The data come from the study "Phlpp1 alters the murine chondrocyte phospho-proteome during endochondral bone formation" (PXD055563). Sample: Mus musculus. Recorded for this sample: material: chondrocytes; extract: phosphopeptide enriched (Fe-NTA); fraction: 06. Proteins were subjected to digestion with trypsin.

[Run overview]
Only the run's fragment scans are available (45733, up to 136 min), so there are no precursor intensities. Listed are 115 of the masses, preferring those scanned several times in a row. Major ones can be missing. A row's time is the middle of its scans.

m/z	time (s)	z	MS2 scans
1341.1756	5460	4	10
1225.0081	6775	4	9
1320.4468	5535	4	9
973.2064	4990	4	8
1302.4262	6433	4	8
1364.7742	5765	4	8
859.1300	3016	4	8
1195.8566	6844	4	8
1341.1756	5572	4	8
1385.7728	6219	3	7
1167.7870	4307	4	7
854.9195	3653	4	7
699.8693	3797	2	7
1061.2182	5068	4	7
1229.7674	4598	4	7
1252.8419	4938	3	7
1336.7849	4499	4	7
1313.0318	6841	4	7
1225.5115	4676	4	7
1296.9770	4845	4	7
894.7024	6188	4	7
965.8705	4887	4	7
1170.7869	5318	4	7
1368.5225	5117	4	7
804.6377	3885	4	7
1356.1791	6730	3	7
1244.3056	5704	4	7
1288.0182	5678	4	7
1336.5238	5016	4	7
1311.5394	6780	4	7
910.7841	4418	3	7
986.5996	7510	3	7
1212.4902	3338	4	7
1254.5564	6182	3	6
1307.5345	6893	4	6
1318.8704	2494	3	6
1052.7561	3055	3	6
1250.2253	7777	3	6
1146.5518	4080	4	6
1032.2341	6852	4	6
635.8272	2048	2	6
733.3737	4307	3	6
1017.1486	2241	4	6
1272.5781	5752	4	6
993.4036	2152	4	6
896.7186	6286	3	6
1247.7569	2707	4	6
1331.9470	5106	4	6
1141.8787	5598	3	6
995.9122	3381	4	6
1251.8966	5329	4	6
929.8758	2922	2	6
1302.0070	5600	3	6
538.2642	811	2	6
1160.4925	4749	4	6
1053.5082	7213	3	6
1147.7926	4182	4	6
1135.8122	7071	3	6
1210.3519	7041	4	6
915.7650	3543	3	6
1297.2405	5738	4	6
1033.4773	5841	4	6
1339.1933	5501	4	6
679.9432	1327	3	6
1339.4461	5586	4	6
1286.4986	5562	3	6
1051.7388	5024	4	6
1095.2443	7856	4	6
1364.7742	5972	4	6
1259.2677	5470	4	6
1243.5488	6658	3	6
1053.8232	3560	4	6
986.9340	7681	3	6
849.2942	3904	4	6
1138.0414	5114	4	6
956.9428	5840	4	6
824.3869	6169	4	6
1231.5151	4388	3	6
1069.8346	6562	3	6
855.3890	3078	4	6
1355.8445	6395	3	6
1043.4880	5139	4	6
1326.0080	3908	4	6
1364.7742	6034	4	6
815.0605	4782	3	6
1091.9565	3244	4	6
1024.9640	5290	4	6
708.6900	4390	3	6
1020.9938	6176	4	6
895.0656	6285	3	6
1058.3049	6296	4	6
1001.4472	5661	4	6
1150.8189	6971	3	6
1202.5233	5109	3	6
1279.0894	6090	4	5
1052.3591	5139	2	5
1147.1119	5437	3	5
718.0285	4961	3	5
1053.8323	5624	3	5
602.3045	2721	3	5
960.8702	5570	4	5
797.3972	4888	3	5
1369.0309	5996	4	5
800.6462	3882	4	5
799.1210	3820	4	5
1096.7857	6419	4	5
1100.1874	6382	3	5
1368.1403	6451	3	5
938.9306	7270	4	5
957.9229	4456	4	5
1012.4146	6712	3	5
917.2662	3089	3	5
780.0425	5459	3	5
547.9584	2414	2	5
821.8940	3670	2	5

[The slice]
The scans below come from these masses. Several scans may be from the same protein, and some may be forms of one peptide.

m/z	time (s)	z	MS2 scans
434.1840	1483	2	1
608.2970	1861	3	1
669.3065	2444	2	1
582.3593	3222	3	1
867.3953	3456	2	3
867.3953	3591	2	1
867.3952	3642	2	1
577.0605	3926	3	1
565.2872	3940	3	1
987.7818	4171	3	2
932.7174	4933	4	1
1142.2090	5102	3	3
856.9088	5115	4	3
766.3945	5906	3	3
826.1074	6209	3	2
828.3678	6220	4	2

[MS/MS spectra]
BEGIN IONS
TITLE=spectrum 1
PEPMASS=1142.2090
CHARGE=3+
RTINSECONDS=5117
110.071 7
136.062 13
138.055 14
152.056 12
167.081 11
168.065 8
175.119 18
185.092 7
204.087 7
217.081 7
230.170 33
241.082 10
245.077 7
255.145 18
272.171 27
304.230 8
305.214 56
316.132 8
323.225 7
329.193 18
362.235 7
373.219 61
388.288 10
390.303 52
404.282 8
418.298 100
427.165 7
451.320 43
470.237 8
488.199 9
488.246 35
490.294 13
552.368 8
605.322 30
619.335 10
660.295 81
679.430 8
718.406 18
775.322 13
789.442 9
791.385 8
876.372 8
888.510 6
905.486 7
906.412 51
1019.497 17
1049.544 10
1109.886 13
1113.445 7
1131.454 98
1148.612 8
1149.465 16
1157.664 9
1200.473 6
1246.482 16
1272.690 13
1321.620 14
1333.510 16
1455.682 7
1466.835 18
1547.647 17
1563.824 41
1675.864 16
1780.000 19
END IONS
Matches:
* [+304.2071]-LPSSTDK[+304.2071]EVVDTLS[+79.9663]N[+0.9840]GSETDGDDTPR (highly likely)
Explained peaks: 167.081 internal-PS-H2O | 175.119 y1 | 185.092 internal-PS | 217.081 internal-TD | 255.145 y2-NH3 | 272.171 y2 | 305.214 cleaved tag | 373.219 y3 | 390.303 a1 | 418.298 b1 | 470.237 y4-H2O | 488.199 internal-PSSTD | 488.246 y4 | 660.295 y6 | 775.322 y7 | 876.372 y8 | 905.486 b6 | 1131.454 y11-H2O | 1149.465 y11 | 1246.482 y12-H2O | 1333.510 y13-H3PO4 | 1466.835 b8 | 1547.647 y15-H3PO4 | 1780.000 b11

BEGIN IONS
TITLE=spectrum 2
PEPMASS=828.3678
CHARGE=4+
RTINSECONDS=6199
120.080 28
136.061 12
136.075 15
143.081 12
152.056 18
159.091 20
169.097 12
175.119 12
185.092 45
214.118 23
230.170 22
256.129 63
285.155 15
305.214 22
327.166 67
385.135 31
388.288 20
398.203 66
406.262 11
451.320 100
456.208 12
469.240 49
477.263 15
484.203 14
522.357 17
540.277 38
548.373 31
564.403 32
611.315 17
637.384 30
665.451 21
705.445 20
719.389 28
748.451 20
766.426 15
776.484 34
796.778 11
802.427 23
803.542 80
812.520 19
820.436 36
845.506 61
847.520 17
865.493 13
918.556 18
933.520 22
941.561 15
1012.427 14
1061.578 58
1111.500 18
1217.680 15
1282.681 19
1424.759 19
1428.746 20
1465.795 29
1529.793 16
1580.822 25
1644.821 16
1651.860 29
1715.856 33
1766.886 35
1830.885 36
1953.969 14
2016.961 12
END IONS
Matches:
* [+42.0106]-AAAAAAAAAAGDSDS[+79.9663]WDADTFSM[+15.9949]EDPVRK[+304.2071] (about even)
* [+42.0106]-AAAAAAAAAAGDS[+79.9663]DSWDADTFSM[+15.9949]EDPVRK[+304.2071] (about even)
The doubt is over which residue is modified.
Explained peaks (first sequence): 120.080 imm(F) | 143.081 internal-AA | 159.091 imm(W) | 185.092 b2 | 214.118 internal-AAA | 256.129 b3 | 285.155 internal-AAAA | 305.214 cleaved tag | 327.166 b4 | 398.203 b5 | 451.320 y1 | 469.240 b6 | 540.277 b7 | 611.315 b8 | 803.542 y4 | 1217.680 y8-CH4SO | 1428.746 y9 | 1465.795 y10-CH4SO | 1529.793 y10 | 1580.822 y11-CH4SO | 1644.821 y11 | 1651.860 y12-CH4SO | 1715.856 y12 | 1766.886 y13-CH4SO | 1830.885 y13 | 2016.961 y14
Apparently also in the isolation window: [+304.2071]-GDLETLQPGDDVEFTIK[+304.2071], charge 3, m/z 829.11; its peaks: 477.263 b2 | 564.403 y2 | 665.451 y3 | 719.389 b4 | 812.520 y4 | 820.436 b5 | 933.520 b6 | 941.561 y5 | 1061.578 b7 | 1424.759 y10

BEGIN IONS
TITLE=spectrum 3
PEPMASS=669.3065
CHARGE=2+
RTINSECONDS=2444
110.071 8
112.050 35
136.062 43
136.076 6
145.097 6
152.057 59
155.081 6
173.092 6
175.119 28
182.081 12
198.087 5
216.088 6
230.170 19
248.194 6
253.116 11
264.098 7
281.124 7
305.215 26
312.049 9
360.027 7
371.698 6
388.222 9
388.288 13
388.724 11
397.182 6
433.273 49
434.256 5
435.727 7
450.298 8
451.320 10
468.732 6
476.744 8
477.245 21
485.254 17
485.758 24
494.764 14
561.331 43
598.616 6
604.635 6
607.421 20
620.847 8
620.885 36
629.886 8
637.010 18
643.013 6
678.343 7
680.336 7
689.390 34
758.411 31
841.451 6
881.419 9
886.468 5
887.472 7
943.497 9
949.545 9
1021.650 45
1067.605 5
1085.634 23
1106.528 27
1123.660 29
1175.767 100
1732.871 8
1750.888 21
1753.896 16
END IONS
Matches:
* [+304.2071]-QQQS[+79.9663]QTAY (more likely than not)
* [+304.2071]-QQQSQT[+79.9663]AY (less likely)
The doubt is over which residue is modified.
Explained peaks (first sequence): 136.076 imm(Y) | 182.081 y1 | 253.116 y2 | 305.215 cleaved tag | 433.273 b1 | 561.331 b2 | 689.390 b3 | 758.411 b4-H3PO4 | 886.468 b5-H3PO4

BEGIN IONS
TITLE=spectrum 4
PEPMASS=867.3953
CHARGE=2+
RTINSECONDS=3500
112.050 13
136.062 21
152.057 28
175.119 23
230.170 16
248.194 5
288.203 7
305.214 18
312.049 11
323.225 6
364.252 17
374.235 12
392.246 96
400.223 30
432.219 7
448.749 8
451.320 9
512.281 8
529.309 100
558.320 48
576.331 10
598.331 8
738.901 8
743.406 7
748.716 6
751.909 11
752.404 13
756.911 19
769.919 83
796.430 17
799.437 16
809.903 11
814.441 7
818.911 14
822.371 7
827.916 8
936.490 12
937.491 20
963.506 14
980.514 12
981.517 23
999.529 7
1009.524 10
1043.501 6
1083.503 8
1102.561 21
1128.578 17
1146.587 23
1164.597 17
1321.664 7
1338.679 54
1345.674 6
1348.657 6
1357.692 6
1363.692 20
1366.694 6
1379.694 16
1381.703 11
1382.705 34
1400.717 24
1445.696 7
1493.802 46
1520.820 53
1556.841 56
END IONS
Matches:
* [+304.2071]-SPS[+79.9663]PS[+79.9663]PTSPGSLR (more likely than not)
* [+304.2071]-SPS[+79.9663]PSPTS[+79.9663]PGSLR (less likely)
* [+304.2071]-S[+79.9663]PSPS[+79.9663]PTSPGSLR (less likely)
The doubt is over which residue is modified.
Explained peaks (first sequence): 175.119 y1 | 288.203 y2 | 305.214 cleaved tag | 364.252 a1 | 392.246 b1 | 512.281 y5-NH3 | 529.309 y5 | 558.320 b3-H3PO4 | 598.331 y6-H2O | 796.430 y8-H2O | 814.441 y8 | 822.371 b5-H3PO4 | 980.514 y10-H3PO4

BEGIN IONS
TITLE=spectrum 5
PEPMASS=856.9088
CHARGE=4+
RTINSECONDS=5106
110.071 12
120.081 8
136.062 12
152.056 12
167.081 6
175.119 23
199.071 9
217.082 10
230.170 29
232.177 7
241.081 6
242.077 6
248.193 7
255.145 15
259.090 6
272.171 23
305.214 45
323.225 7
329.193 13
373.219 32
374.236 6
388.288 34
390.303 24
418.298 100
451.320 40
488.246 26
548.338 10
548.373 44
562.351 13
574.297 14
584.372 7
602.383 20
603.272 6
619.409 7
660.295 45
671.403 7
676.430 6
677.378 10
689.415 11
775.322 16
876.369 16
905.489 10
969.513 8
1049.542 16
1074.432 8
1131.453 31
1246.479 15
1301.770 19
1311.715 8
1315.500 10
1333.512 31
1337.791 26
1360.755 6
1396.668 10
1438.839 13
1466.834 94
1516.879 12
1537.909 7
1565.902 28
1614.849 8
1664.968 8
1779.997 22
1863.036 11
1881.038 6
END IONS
Same neutral mass as scan 1, at another charge and at about the same time. A modification may sit on another residue here, which would move the fragments between the two sites. Shared peaks include that scan's b11, y1, y2, y3, y4, y6, y7 and y8.
Matches:
* [+304.2071]-LPSSTDK[+304.2071]EVVDTLSN[+0.9840]GS[+79.9663]ETDGDDTPR (highly likely)
Explained peaks: 175.119 y1 | 199.071 internal-TD-H2O | 217.082 internal-TD | 255.145 y2-NH3 | 272.171 y2 | 305.214 cleaved tag | 373.219 y3 | 390.303 a1 | 418.298 b1 | 488.246 y4 | 548.338 internal-DK[+304.2071] | 562.351 internal-K[+304.2071]E | 584.372 b3-H2O | 602.383 b3 | 603.272 y5 | 660.295 y6 | 671.403 b4-H2O | 677.378 internal-DK[+304.2071]E | 689.415 b4 | 775.322 y7 | 876.369 y8 | 905.489 b6 | 1074.432 y10-H3PO4 | 1131.453 y11-H3PO4 | 1246.479 y12-H3PO4 | 1333.512 y13-H3PO4 | 1337.791 b7 | 1438.839 a8 | 1466.834 b8 | 1537.909 a9 | 1565.902 b9 | 1664.968 b10 | 1779.997 b11 | 1863.036 b12-H2O | 1881.038 b12

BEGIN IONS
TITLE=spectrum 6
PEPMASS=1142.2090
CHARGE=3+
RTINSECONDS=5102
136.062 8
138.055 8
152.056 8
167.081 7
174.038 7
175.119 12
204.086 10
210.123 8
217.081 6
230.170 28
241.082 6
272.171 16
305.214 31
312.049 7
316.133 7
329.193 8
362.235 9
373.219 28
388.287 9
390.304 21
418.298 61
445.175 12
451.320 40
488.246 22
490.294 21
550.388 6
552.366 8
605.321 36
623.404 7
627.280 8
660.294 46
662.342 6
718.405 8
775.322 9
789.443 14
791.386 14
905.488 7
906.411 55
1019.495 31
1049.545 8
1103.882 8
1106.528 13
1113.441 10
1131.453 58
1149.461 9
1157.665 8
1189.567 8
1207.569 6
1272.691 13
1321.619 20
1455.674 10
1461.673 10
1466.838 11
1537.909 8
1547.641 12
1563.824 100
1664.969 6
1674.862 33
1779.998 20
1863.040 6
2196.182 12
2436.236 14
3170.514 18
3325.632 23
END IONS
The same precursor as scan 1 and at about the same time. A modification may sit on another residue here, which would move the fragments between the two sites. Shared peaks include that scan's b11, y1, y2, y3, y4, y6, y7 and y11.
Matches:
* [+304.2071]-LPSSTDK[+304.2071]EVVDT[+79.9663]LSN[+0.9840]GSETDGDDTPR (highly likely)
Explained peaks: 175.119 y1 | 272.171 y2 | 305.214 cleaved tag | 373.219 y3 | 390.304 a1 | 418.298 b1 | 488.246 y4 | 660.294 y6 | 775.322 y7 | 905.488 b6 | 1131.453 y11-H2O | 1149.461 y11 | 1466.838 b8 | 1547.641 y15-H3PO4 | 1664.969 b10 | 1779.998 b11 | 1863.040 b12-H3PO4

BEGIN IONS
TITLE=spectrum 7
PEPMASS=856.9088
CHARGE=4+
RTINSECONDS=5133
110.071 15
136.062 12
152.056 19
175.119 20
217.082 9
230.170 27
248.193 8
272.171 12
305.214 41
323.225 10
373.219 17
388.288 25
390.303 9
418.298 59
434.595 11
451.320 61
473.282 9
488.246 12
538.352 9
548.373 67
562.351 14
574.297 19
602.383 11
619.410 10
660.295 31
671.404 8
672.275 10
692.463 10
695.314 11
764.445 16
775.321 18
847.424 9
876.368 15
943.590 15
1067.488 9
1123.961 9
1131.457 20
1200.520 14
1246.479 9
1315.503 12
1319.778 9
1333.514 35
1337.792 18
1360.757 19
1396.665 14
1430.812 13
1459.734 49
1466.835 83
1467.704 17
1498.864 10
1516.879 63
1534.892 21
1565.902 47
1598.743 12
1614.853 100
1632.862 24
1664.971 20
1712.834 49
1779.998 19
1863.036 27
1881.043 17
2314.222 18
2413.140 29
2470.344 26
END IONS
The same precursor as scan 5 and at about the same time. A modification may sit on another residue here, which would move the fragments between the two sites. Shared peaks include scan 5's b12, y1, y2, y3, y4, y6, y7 and y8.
Matches:
* [+304.2071]-LPSSTDK[+304.2071]EVVDTLS[+79.9663]N[+0.9840]GSETDGDDTPR (highly likely)
Explained peaks: 175.119 y1 | 272.171 y2 | 305.214 cleaved tag | 373.219 y3 | 390.303 a1 | 418.298 b1 | 488.246 y4 | 602.383 b3 | 660.295 y6 | 671.404 b4-H2O | 775.321 y7 | 876.368 y8 | 1131.457 y11-H2O | 1246.479 y12-H2O | 1319.778 b7-H2O | 1333.514 y13-H3PO4 | 1337.792 b7 | 1466.835 b8 | 1565.902 b9 | 1664.971 b10 | 1779.998 b11 | 1863.036 b12-H2O | 1881.043 b12

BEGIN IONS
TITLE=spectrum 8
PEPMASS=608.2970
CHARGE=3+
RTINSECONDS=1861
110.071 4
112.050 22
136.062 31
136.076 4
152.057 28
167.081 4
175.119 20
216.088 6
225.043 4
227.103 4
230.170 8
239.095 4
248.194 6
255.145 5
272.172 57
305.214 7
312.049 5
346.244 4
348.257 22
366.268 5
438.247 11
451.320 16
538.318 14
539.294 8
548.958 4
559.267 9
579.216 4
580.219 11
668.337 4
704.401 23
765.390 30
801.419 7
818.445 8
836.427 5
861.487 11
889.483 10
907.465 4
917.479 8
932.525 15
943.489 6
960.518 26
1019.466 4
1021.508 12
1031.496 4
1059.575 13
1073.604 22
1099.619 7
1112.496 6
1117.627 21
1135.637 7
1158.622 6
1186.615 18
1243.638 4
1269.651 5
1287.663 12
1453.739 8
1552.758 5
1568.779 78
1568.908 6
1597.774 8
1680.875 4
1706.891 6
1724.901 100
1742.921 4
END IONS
Matches:
* [+304.2071]-RQDNAAPETPS[+79.9663]PR (almost certain)
Explained peaks: 175.119 y1 | 255.145 y2-NH3 | 272.172 y2 | 305.214 cleaved tag | 438.247 y4-H3PO4 | 539.294 y5-H3PO4 | 668.337 y6-H3PO4 | 704.401 b3 | 765.390 y7-H3PO4 | 801.419 b4-NH3 | 818.445 b4 | 836.427 y8-H3PO4 | 861.487 a5 | 889.483 b5 | 907.465 y9-H3PO4 | 932.525 a6 | 943.489 b6-NH3 | 960.518 b6 | 1021.508 y10-H3PO4 | 1158.622 a8 | 1186.615 b8 | 1269.651 b9-H2O | 1287.663 b9 | 1453.739 b11-H3PO4

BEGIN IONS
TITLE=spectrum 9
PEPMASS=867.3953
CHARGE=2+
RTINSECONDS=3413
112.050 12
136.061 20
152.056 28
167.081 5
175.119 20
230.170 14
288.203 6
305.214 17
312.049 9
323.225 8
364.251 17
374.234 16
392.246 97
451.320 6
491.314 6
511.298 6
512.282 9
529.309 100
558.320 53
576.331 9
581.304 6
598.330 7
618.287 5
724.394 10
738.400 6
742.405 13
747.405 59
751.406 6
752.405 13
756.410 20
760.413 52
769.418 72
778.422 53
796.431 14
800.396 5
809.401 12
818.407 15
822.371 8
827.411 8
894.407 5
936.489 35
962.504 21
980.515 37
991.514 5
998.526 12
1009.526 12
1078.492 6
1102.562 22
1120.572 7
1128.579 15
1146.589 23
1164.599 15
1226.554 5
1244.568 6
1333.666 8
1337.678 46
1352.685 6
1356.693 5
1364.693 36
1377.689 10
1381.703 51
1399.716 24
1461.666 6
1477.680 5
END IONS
Matches:
* [+304.2071]-SPS[+79.9663]PSPTS[+79.9663]PGSLR (highly likely)
* [+304.2071]-S[+79.9663]PSPSPTS[+79.9663]PGSLR (less likely)
The doubt is over which residue is modified.
Explained peaks (first sequence): 175.119 y1 | 288.203 y2 | 305.214 cleaved tag | 364.251 a1 | 392.246 b1 | 511.298 y5-H2O | 512.282 y5-NH3 | 529.309 y5 | 558.320 b3-H3PO4 | 598.330 y6-H3PO4 | 742.405 b5-H3PO4 | 796.431 y8-H3PO4 | 818.407 prec-H3PO4++ | 822.371 b5-H2O | 894.407 y8 | 980.515 y10-H3PO4 | 1078.492 y10 | 1244.568 y12-H3PO4

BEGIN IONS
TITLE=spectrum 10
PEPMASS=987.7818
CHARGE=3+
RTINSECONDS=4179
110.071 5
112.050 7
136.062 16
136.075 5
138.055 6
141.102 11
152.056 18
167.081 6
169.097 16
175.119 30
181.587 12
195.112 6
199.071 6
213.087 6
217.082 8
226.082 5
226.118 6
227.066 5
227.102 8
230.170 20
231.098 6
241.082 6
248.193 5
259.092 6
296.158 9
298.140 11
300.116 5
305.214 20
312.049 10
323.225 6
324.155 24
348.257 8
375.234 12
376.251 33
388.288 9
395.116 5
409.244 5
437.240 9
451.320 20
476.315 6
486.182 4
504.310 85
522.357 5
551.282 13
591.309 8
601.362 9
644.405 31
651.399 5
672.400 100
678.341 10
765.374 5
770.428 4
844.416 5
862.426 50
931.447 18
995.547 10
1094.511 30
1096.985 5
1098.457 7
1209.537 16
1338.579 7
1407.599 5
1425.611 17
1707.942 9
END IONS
Matches:
* [+304.2071]-AQPAPPELNSESEDYS[+79.9663]PSSSETVR (almost certain)
Explained peaks: 136.075 imm(Y) | 141.102 internal-PA-CO | 169.097 internal-PA | 175.119 y1 | 195.112 internal-PP | 199.071 internal-SE-H2O | 213.087 internal-ET-H2O | 217.082 internal-SE | 226.118 internal-QP | 227.102 internal-PE | 231.098 internal-ET | 296.158 y5++ | 305.214 cleaved tag | 324.155 internal-PPE | 348.257 a1 | 375.234 y3 | 376.251 b1 | 437.240 internal-PPEL | 476.315 a2 | 504.310 b2 | 551.282 internal-PPELN | 591.309 y5 | 601.362 b3 | 644.405 a4 | 672.400 b4 | 678.341 y6 | 765.374 y7 | 844.416 y8-H2O | 862.426 y8 | 931.447 y9-H3PO4 | 995.547 b7 | 1094.511 y10-H3PO4 | 1209.537 y11-H3PO4 | 1338.579 y12-H3PO4 | 1425.611 y13-H3PO4

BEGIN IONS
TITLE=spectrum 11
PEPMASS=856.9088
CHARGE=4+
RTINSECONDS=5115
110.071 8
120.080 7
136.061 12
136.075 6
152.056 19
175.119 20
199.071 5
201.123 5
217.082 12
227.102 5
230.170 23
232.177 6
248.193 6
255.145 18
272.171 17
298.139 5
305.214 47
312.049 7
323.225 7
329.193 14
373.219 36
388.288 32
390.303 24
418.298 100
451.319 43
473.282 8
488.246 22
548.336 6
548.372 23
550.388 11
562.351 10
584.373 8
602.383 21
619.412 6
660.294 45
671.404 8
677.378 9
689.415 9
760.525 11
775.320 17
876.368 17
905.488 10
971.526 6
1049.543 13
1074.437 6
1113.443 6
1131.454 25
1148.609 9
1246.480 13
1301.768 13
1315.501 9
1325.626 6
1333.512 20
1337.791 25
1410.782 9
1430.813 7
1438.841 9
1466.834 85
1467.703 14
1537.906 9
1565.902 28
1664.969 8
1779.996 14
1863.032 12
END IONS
The same precursor as scan 5 and at about the same time. A modification may sit on another residue here, which would move the fragments between the two sites. Shared peaks include that scan's b11, y1, y2, y3, y4, y6, y7 and y8.
Matches:
* [+304.2071]-LPSSTDK[+304.2071]EVVDT[+79.9663]LSN[+0.9840]GSETDGDDTPR (more likely than not)
Explained peaks: 175.119 y1 | 199.071 internal-TD-H2O | 201.123 internal-LS | 217.082 internal-TD | 255.145 y2-NH3 | 272.171 y2 | 305.214 cleaved tag | 373.219 y3 | 390.303 a1 | 418.298 b1 | 488.246 y4 | 548.336 internal-DK[+304.2071] | 562.351 internal-K[+304.2071]E | 584.373 b3-H2O | 602.383 b3 | 660.294 y6 | 671.404 b4-H2O | 677.378 internal-DK[+304.2071]E | 689.415 b4 | 775.320 y7 | 876.368 y8 | 905.488 b6 | 1074.437 y10-H2O | 1131.454 y11-H2O | 1246.480 y12-H2O | 1333.512 y13-H2O | 1337.791 b7 | 1438.841 a8 | 1466.834 b8 | 1537.906 a9 | 1565.902 b9 | 1664.969 b10 | 1779.996 b11 | 1863.032 b12-H3PO4

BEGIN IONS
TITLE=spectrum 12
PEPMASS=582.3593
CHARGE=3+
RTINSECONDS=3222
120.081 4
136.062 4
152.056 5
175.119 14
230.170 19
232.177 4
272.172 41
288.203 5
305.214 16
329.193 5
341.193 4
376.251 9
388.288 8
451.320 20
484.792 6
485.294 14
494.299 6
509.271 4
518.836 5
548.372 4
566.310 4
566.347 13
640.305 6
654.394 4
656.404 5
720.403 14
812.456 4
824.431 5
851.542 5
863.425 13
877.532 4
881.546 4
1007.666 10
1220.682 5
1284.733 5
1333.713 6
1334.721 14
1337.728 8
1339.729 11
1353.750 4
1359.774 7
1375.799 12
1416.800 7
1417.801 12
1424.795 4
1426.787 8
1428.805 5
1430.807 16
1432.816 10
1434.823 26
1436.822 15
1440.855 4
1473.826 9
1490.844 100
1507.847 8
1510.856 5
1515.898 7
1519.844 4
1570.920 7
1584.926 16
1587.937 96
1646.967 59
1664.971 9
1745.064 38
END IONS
Matches:
* [+304.2071]-ALK[+304.2071]DEEK[+304.2071] (highly likely)
Explained peaks: 305.214 cleaved tag | 376.251 b1 | 451.320 y1 | 518.836 b4++ | 824.431 y4 | 1745.064 prec

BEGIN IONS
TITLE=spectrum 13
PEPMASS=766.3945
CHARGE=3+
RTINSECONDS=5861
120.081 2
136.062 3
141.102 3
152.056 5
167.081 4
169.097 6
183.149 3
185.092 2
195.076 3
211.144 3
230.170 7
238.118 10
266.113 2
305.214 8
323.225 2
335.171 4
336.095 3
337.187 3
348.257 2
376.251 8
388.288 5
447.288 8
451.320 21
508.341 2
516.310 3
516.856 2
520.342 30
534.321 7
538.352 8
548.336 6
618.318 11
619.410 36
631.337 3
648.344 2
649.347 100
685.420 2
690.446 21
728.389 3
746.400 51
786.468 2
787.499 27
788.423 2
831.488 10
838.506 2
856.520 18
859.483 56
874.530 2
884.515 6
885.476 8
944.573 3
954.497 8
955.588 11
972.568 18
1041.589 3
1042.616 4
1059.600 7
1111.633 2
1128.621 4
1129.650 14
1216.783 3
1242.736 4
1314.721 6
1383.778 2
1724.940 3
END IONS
Matches:
* [+304.2071]-AASDPLLSS[+79.9663]VSPAVS[+79.9663]K[+304.2071] (about even)
* [+304.2071]-AASDPLLSSVS[+79.9663]PAVS[+79.9663]K[+304.2071] (about even)
The doubt is over which residue is modified.
Explained peaks (first sequence): 141.102 internal-PA-CO | 167.081 internal-SP-H2O | 169.097 internal-PA | 183.149 internal-PL-CO | 185.092 internal-SP | 211.144 internal-PL | 305.214 cleaved tag | 348.257 a1 | 376.251 b1 | 447.288 b2 | 451.320 y1 | 516.310 b3-H2O | 520.342 y2-H3PO4 | 534.321 b3 | 618.318 y2 | 619.410 y3-H3PO4 | 631.337 b4-H2O | 649.347 b4 | 690.446 y4-H3PO4 | 728.389 b5-H2O | 746.400 b5 | 787.499 y5-H3PO4 | 788.423 y4 | 831.488 a6 | 859.483 b6 | 874.530 y6-H3PO4 | 885.476 y5 | 944.573 a7 | 954.497 y6-H2O | 972.568 b7 | 1041.589 b8-H2O | 1059.600 b8 | 1128.621 b9-H3PO4 | 1314.721 b11-H3PO4

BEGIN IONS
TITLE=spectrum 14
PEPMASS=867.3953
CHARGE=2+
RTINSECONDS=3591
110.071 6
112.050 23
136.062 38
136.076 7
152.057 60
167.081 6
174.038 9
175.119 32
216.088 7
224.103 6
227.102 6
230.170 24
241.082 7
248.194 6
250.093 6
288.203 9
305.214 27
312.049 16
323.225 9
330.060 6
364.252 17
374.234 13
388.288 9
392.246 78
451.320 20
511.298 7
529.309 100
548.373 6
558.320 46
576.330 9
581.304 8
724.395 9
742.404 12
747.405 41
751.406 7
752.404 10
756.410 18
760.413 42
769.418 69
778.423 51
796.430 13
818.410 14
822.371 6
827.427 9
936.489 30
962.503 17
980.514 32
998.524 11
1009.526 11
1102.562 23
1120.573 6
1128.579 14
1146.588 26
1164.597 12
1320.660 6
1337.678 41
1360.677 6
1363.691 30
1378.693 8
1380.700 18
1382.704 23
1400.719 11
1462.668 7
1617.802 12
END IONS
Same precursor as scan 9, but 3 min later. Shared peaks include that scan's b1, y1, y2 and y5.
Matches:
* [+304.2071]-SPS[+79.9663]PSPTS[+79.9663]PGSLR (more likely than not)
* [+304.2071]-S[+79.9663]PSPSPTS[+79.9663]PGSLR (less likely)
* [+304.2071]-SPSPS[+79.9663]PTS[+79.9663]PGSLR (less likely)
The doubt is over which residue is modified.
Explained peaks (first sequence): 175.119 y1 | 288.203 y2 | 305.214 cleaved tag | 364.252 a1 | 392.246 b1 | 511.298 y5-H2O | 529.309 y5 | 558.320 b3-H3PO4 | 742.404 b5-H3PO4 | 796.430 y8-H3PO4 | 818.410 prec-H3PO4++ | 822.371 b5-H2O | 980.514 y10-H3PO4

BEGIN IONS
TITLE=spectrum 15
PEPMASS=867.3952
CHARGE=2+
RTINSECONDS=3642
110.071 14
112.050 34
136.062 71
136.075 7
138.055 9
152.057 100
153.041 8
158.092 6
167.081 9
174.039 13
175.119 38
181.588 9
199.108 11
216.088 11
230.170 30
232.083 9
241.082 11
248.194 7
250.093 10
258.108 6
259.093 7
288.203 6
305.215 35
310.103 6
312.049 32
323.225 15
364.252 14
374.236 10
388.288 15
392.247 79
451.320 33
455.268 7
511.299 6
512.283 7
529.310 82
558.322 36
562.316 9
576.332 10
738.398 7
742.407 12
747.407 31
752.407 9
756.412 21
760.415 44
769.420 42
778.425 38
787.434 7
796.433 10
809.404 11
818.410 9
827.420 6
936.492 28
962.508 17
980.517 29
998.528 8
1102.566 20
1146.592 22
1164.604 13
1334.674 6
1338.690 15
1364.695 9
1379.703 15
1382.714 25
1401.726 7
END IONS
Same precursor as scan 9, but 4 min later. Shared peaks include that scan's b1, y1, y2 and y5.
Matches:
* [+304.2071]-SPS[+79.9663]PSPTS[+79.9663]PGSLR (about even)
* [+304.2071]-SPSPS[+79.9663]PTS[+79.9663]PGSLR (less likely)
* [+304.2071]-S[+79.9663]PSPSPTS[+79.9663]PGSLR (less likely)
* [+304.2071]-SPS[+79.9663]PSPT[+79.9663]SPGSLR (less likely)
The doubt is over which residue is modified.
Explained peaks (first sequence): 158.092 y1-NH3 | 175.119 y1 | 288.203 y2 | 305.215 cleaved tag | 364.252 a1 | 392.247 b1 | 511.299 y5-H2O | 512.283 y5-NH3 | 529.310 y5 | 558.322 b3-H3PO4 | 742.407 b5-H3PO4 | 796.433 y8-H3PO4 | 818.410 prec-H3PO4++ | 980.517 y10-H3PO4

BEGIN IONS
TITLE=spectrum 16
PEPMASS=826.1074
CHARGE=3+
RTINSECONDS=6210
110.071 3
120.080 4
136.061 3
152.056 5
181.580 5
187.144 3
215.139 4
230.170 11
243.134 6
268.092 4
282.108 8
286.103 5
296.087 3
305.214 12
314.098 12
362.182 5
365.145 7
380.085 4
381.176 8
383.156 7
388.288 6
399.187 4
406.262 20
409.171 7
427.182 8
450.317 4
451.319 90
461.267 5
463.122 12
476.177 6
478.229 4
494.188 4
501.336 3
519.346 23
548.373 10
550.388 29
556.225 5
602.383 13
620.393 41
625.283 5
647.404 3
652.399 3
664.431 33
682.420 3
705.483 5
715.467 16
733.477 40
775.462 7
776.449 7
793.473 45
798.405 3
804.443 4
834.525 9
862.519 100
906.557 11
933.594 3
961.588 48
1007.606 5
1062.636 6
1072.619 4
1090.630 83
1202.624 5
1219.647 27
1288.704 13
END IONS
Matches:
* [+304.2071]-TITLEVEPS[+79.9663]DTIENVK[+304.2071] (almost certain)
Explained peaks: 187.144 internal-IT-CO | 215.139 internal-IT | 243.134 internal-LE | 305.214 cleaved tag | 380.085 internal-PS[+79.9663]D | 406.262 b1 | 451.319 y1 | 501.336 b2-H2O | 519.346 b2 | 550.388 y2 | 602.383 b3-H2O | 620.393 b3 | 647.404 y3-NH3 | 664.431 y3 | 705.483 a4 | 715.467 b4-H2O | 733.477 b4 | 775.462 y4-H2O | 776.449 y4-NH3 | 793.473 y4 | 834.525 a5 | 862.519 b5 | 906.557 y5 | 933.594 a6 | 961.588 b6 | 1007.606 y6 | 1062.636 a7 | 1072.619 b7-H2O | 1090.630 b7 | 1288.704 y9-H3PO4

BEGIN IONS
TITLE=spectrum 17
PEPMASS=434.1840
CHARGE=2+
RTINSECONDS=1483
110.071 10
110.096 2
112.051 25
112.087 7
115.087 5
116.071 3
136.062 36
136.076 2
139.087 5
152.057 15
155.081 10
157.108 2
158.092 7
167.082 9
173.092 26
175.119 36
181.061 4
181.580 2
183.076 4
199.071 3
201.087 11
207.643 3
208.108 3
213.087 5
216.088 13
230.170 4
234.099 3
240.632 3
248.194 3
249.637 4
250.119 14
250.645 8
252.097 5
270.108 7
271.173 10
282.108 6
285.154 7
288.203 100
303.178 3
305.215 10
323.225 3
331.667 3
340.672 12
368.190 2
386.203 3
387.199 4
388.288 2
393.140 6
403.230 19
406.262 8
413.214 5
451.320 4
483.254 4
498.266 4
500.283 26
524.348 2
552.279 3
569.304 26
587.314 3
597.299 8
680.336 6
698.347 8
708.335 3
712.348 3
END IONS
Matches: unassigned

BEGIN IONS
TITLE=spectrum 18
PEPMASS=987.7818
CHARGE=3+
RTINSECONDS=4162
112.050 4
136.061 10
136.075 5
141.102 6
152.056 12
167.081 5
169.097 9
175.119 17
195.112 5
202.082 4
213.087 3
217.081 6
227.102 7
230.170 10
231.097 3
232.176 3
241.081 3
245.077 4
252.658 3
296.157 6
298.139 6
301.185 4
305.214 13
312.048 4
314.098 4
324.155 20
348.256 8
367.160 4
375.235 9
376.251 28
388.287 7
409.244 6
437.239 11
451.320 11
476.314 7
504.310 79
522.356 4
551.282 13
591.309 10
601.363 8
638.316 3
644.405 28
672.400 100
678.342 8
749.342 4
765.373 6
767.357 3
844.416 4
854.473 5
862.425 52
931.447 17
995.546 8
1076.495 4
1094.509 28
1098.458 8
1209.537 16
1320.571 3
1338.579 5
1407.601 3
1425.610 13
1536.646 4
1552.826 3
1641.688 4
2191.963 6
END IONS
Same precursor as scan 10 and at about the same time. Recurring here: that scan's b7, y1, y3, y5, y5++, y6, y7 and y8.
Matches:
* [+304.2071]-AQPAPPELNSESEDYS[+79.9663]PSSSETVR (almost certain)
Explained peaks: 136.075 imm(Y) | 141.102 internal-PA-CO | 169.097 internal-PA | 175.119 y1 | 195.112 internal-PP | 202.082 internal-NS | 213.087 internal-ET-H2O | 217.081 internal-SE | 227.102 internal-PE | 231.097 internal-ET | 245.077 internal-ED | 296.157 y5++ | 305.214 cleaved tag | 324.155 internal-PPE | 348.256 a1 | 375.235 y3 | 376.251 b1 | 437.239 internal-PPEL | 476.314 a2 | 504.310 b2 | 551.282 internal-PPELN | 591.309 y5 | 601.363 b3 | 638.316 internal-PPELNS | 644.405 a4 | 672.400 b4 | 678.342 y6 | 765.373 y7 | 844.416 y8-H2O | 862.425 y8 | 931.447 y9-H3PO4 | 995.546 b7 | 1094.509 y10-H3PO4 | 1209.537 y11-H3PO4 | 1338.579 y12-H3PO4 | 1425.610 y13-H3PO4 | 1641.688 y15-H3PO4 | 2191.963 y20-H3PO4

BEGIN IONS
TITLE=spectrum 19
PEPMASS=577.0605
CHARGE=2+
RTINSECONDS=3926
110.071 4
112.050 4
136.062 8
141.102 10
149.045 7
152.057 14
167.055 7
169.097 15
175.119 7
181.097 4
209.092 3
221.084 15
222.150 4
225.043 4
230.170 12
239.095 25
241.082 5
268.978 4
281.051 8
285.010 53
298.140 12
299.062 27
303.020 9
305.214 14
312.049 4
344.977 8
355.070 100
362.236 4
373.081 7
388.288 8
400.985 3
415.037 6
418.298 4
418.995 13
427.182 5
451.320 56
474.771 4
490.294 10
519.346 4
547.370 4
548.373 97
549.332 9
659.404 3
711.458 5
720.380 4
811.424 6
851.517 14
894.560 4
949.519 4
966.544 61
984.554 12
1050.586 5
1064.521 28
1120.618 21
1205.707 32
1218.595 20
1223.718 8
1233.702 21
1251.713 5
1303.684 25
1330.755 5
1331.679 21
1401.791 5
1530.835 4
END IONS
Matches: unknown

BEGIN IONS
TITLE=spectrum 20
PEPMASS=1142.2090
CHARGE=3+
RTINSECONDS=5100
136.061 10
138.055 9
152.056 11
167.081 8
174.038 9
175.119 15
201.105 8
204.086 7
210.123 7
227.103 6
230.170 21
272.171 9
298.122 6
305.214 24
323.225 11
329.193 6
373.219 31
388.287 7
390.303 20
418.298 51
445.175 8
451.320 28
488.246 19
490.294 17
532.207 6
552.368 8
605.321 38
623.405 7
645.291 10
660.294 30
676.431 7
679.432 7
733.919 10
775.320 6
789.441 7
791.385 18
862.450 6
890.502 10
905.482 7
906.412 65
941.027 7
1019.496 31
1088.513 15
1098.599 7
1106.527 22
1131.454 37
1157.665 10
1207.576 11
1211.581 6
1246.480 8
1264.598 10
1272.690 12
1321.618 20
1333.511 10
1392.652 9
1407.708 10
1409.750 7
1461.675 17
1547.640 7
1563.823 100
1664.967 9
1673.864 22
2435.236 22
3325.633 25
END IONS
The same precursor as scan 1 and at about the same time. A modification may sit on another residue here, which would move the fragments between the two sites. Shared peaks include that scan's b1, b6, y1, y2, y3, y4, y6 and y7.
Matches:
* [+304.2071]-LPSSTDK[+304.2071]EVVDTLSN[+0.9840]GS[+79.9663]ETDGDDTPR (highly likely)
Explained peaks: 175.119 y1 | 272.171 y2 | 305.214 cleaved tag | 373.219 y3 | 390.303 a1 | 418.298 b1 | 488.246 y4 | 660.294 y6 | 733.919 b8++ | 775.320 y7 | 890.502 b11++ | 905.482 b6 | 941.027 b12++ | 1098.599 b15++ | 1131.454 y11-H3PO4 | 1211.581 y20-H3PO4++ | 1246.480 y12-H3PO4 | 1333.511 y13-H3PO4 | 1547.640 y15-H3PO4 | 1664.967 b10

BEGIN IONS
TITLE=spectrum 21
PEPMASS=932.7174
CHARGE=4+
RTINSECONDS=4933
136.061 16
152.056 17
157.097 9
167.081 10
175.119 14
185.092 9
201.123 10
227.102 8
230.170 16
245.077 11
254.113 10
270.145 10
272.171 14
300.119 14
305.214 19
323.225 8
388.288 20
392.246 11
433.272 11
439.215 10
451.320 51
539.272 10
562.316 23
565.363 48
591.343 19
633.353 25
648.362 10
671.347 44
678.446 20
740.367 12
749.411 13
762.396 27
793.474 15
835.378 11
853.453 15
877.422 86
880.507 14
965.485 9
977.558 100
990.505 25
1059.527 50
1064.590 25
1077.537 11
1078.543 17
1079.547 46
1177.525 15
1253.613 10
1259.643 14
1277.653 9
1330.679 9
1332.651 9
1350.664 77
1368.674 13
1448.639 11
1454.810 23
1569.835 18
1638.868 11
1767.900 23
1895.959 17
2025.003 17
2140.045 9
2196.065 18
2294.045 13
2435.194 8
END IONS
Matches:
* [+304.2071]-SAQGTESGK[+304.2071]DS[+79.9663]EQENGLGSLSPSDLNK[+304.2071] (highly likely)
* [+304.2071]-SAQGTESGK[+304.2071]DSEQENGLGS[+79.9663]LSPSDLNK[+304.2071] (less likely)
The doubt is over which residue is modified.
Explained peaks (first sequence): 300.119 internal-PSD | 305.214 cleaved tag | 392.246 b1 | 451.320 y1 | 565.363 y2 | 591.343 b3 | 648.362 b4 | 678.446 y3 | 749.411 b5 | 793.474 y4 | 880.507 y5 | 965.485 b7 | 977.558 y6 | 1064.590 y7 | 1454.810 b9 | 1569.835 b10 | 1638.868 b11-H3PO4 | 1767.900 b12-H3PO4 | 1895.959 b13-H3PO4 | 2025.003 b14-H3PO4 | 2196.065 b16-H3PO4 | 2294.045 b16

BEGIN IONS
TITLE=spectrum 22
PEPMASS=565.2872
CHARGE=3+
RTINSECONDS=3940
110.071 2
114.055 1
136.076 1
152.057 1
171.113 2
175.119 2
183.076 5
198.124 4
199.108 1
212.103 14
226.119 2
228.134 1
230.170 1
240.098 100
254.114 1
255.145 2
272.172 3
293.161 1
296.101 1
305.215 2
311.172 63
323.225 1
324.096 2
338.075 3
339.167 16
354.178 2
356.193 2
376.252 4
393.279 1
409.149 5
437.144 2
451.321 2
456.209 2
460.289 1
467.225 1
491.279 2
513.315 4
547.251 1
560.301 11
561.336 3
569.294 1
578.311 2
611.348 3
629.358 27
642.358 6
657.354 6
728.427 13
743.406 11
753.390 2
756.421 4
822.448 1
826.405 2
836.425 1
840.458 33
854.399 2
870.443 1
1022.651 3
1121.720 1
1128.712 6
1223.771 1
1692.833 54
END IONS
Matches:
* [+304.2071]-ADS[+79.9663]PVPTEQLPR (almost certain)
Explained peaks: 175.119 y1 | 255.145 y2-NH3 | 272.172 y2 | 305.215 cleaved tag | 376.252 b1 | 456.209 internal-PTEQ | 491.279 b2 | 513.315 y4 | 560.301 b3-H3PO4 | 569.294 internal-PTEQL | 642.358 y5 | 657.354 b4-H3PO4 | 743.406 y6 | 756.421 b5-H3PO4 | 822.448 y7-H2O | 826.405 a5 | 840.458 y7 | 854.399 b5

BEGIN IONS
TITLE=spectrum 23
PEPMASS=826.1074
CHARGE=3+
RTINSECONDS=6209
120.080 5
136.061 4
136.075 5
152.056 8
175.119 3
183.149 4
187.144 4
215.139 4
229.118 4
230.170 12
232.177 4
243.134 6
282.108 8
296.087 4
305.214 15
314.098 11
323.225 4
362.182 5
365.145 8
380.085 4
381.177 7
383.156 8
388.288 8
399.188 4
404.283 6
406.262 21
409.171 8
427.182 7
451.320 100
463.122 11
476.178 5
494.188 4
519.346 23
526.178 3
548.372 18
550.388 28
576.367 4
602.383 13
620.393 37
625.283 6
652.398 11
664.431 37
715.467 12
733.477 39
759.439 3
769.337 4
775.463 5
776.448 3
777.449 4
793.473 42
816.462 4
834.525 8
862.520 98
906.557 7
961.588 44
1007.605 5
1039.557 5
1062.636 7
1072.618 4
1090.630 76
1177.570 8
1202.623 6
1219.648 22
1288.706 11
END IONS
Same precursor as scan 16 and at about the same time. Recurring here: that scan's b6, b7, y1, y2, y3, y4, y5 and y6.
Matches:
* [+304.2071]-TITLEVEPS[+79.9663]DTIENVK[+304.2071] (almost certain)
Explained peaks: 187.144 internal-IT-CO | 215.139 internal-IT | 229.118 internal-EV | 243.134 internal-LE | 305.214 cleaved tag | 380.085 internal-PS[+79.9663]D | 406.262 b1 | 451.320 y1 | 519.346 b2 | 550.388 y2 | 602.383 b3-H2O | 620.393 b3 | 664.431 y3 | 715.467 b4-H2O | 733.477 b4 | 775.463 y4-H2O | 776.448 y4-NH3 | 793.473 y4 | 834.525 a5 | 862.520 b5 | 906.557 y5 | 961.588 b6 | 1007.605 y6 | 1062.636 a7 | 1072.618 b7-H2O | 1090.630 b7 | 1288.706 y9-H3PO4

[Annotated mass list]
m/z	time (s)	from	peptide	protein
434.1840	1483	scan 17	unknown	-
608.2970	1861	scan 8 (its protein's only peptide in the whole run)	[+304.2071]-RQDNAAPETPS[+79.9663]PR	Rem1 (rests on one peptide)
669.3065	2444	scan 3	[+304.2071]-QQQS[+79.9663]QTAY (site uncertain)	Eif3c
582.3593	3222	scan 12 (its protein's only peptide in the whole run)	[+304.2071]-ALK[+304.2071]DEEK[+304.2071]	Tpm3-rs7 (rests on one peptide)
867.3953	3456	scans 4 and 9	[+304.2071]-SPS[+79.9663]PSPTS[+79.9663]PGSLR (site uncertain)	Dclk1
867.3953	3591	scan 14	[+304.2071]-SPS[+79.9663]PSPTS[+79.9663]PGSLR (site uncertain)	Dclk1
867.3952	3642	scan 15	[+304.2071]-SPS[+79.9663]PSPTS[+79.9663]PGSLR (site uncertain)	Dclk1
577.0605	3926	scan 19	unknown	-
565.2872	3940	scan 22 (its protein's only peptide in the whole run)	[+304.2071]-ADS[+79.9663]PVPTEQLPR	Med26 (rests on one peptide)
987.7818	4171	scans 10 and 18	[+304.2071]-AQPAPPELNSESEDYS[+79.9663]PSSSETVR	Dclk1
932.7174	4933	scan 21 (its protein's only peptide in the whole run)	[+304.2071]-SAQGTESGK[+304.2071]DS[+79.9663]EQENGLGSLSPSDLNK[+304.2071] (site uncertain)	Smg6 (rests on one peptide)
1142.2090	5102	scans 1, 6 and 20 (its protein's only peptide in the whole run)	[+304.2071]-LPSSTDK[+304.2071]EVVDTLSN[+0.9840]GS[+79.9663]ETDGDDTPR	Trappc12 (rests on one peptide)
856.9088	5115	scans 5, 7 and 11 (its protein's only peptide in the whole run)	[+304.2071]-LPSSTDK[+304.2071]EVVDTLSN[+0.9840]GS[+79.9663]ETDGDDTPR	Trappc12 (rests on one peptide)
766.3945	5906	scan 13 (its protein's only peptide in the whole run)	[+304.2071]-AASDPLLSS[+79.9663]VSPAVS[+79.9663]K[+304.2071] (site uncertain)	Tfe3 (rests on one peptide)
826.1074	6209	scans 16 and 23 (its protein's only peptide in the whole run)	[+304.2071]-TITLEVEPS[+79.9663]DTIENVK[+304.2071]	Rps27a (or a close relative) (rests on one peptide)
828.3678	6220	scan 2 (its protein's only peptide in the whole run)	[+42.0106]-AAAAAAAAAAGDSDS[+79.9663]WDADTFSM[+15.9949]EDPVRK[+304.2071] (site uncertain)	Eif3j1 (or a close relative) (rests on one peptide)

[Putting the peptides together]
- Scans 4, 9, 10, 14, 15 and 18: 2 peptides of Serine/threonine-protein kinase DCLK1 (Dclk1, Q9JLM8). These scans cover residues 330-342 and 727-750 of its 756 residues.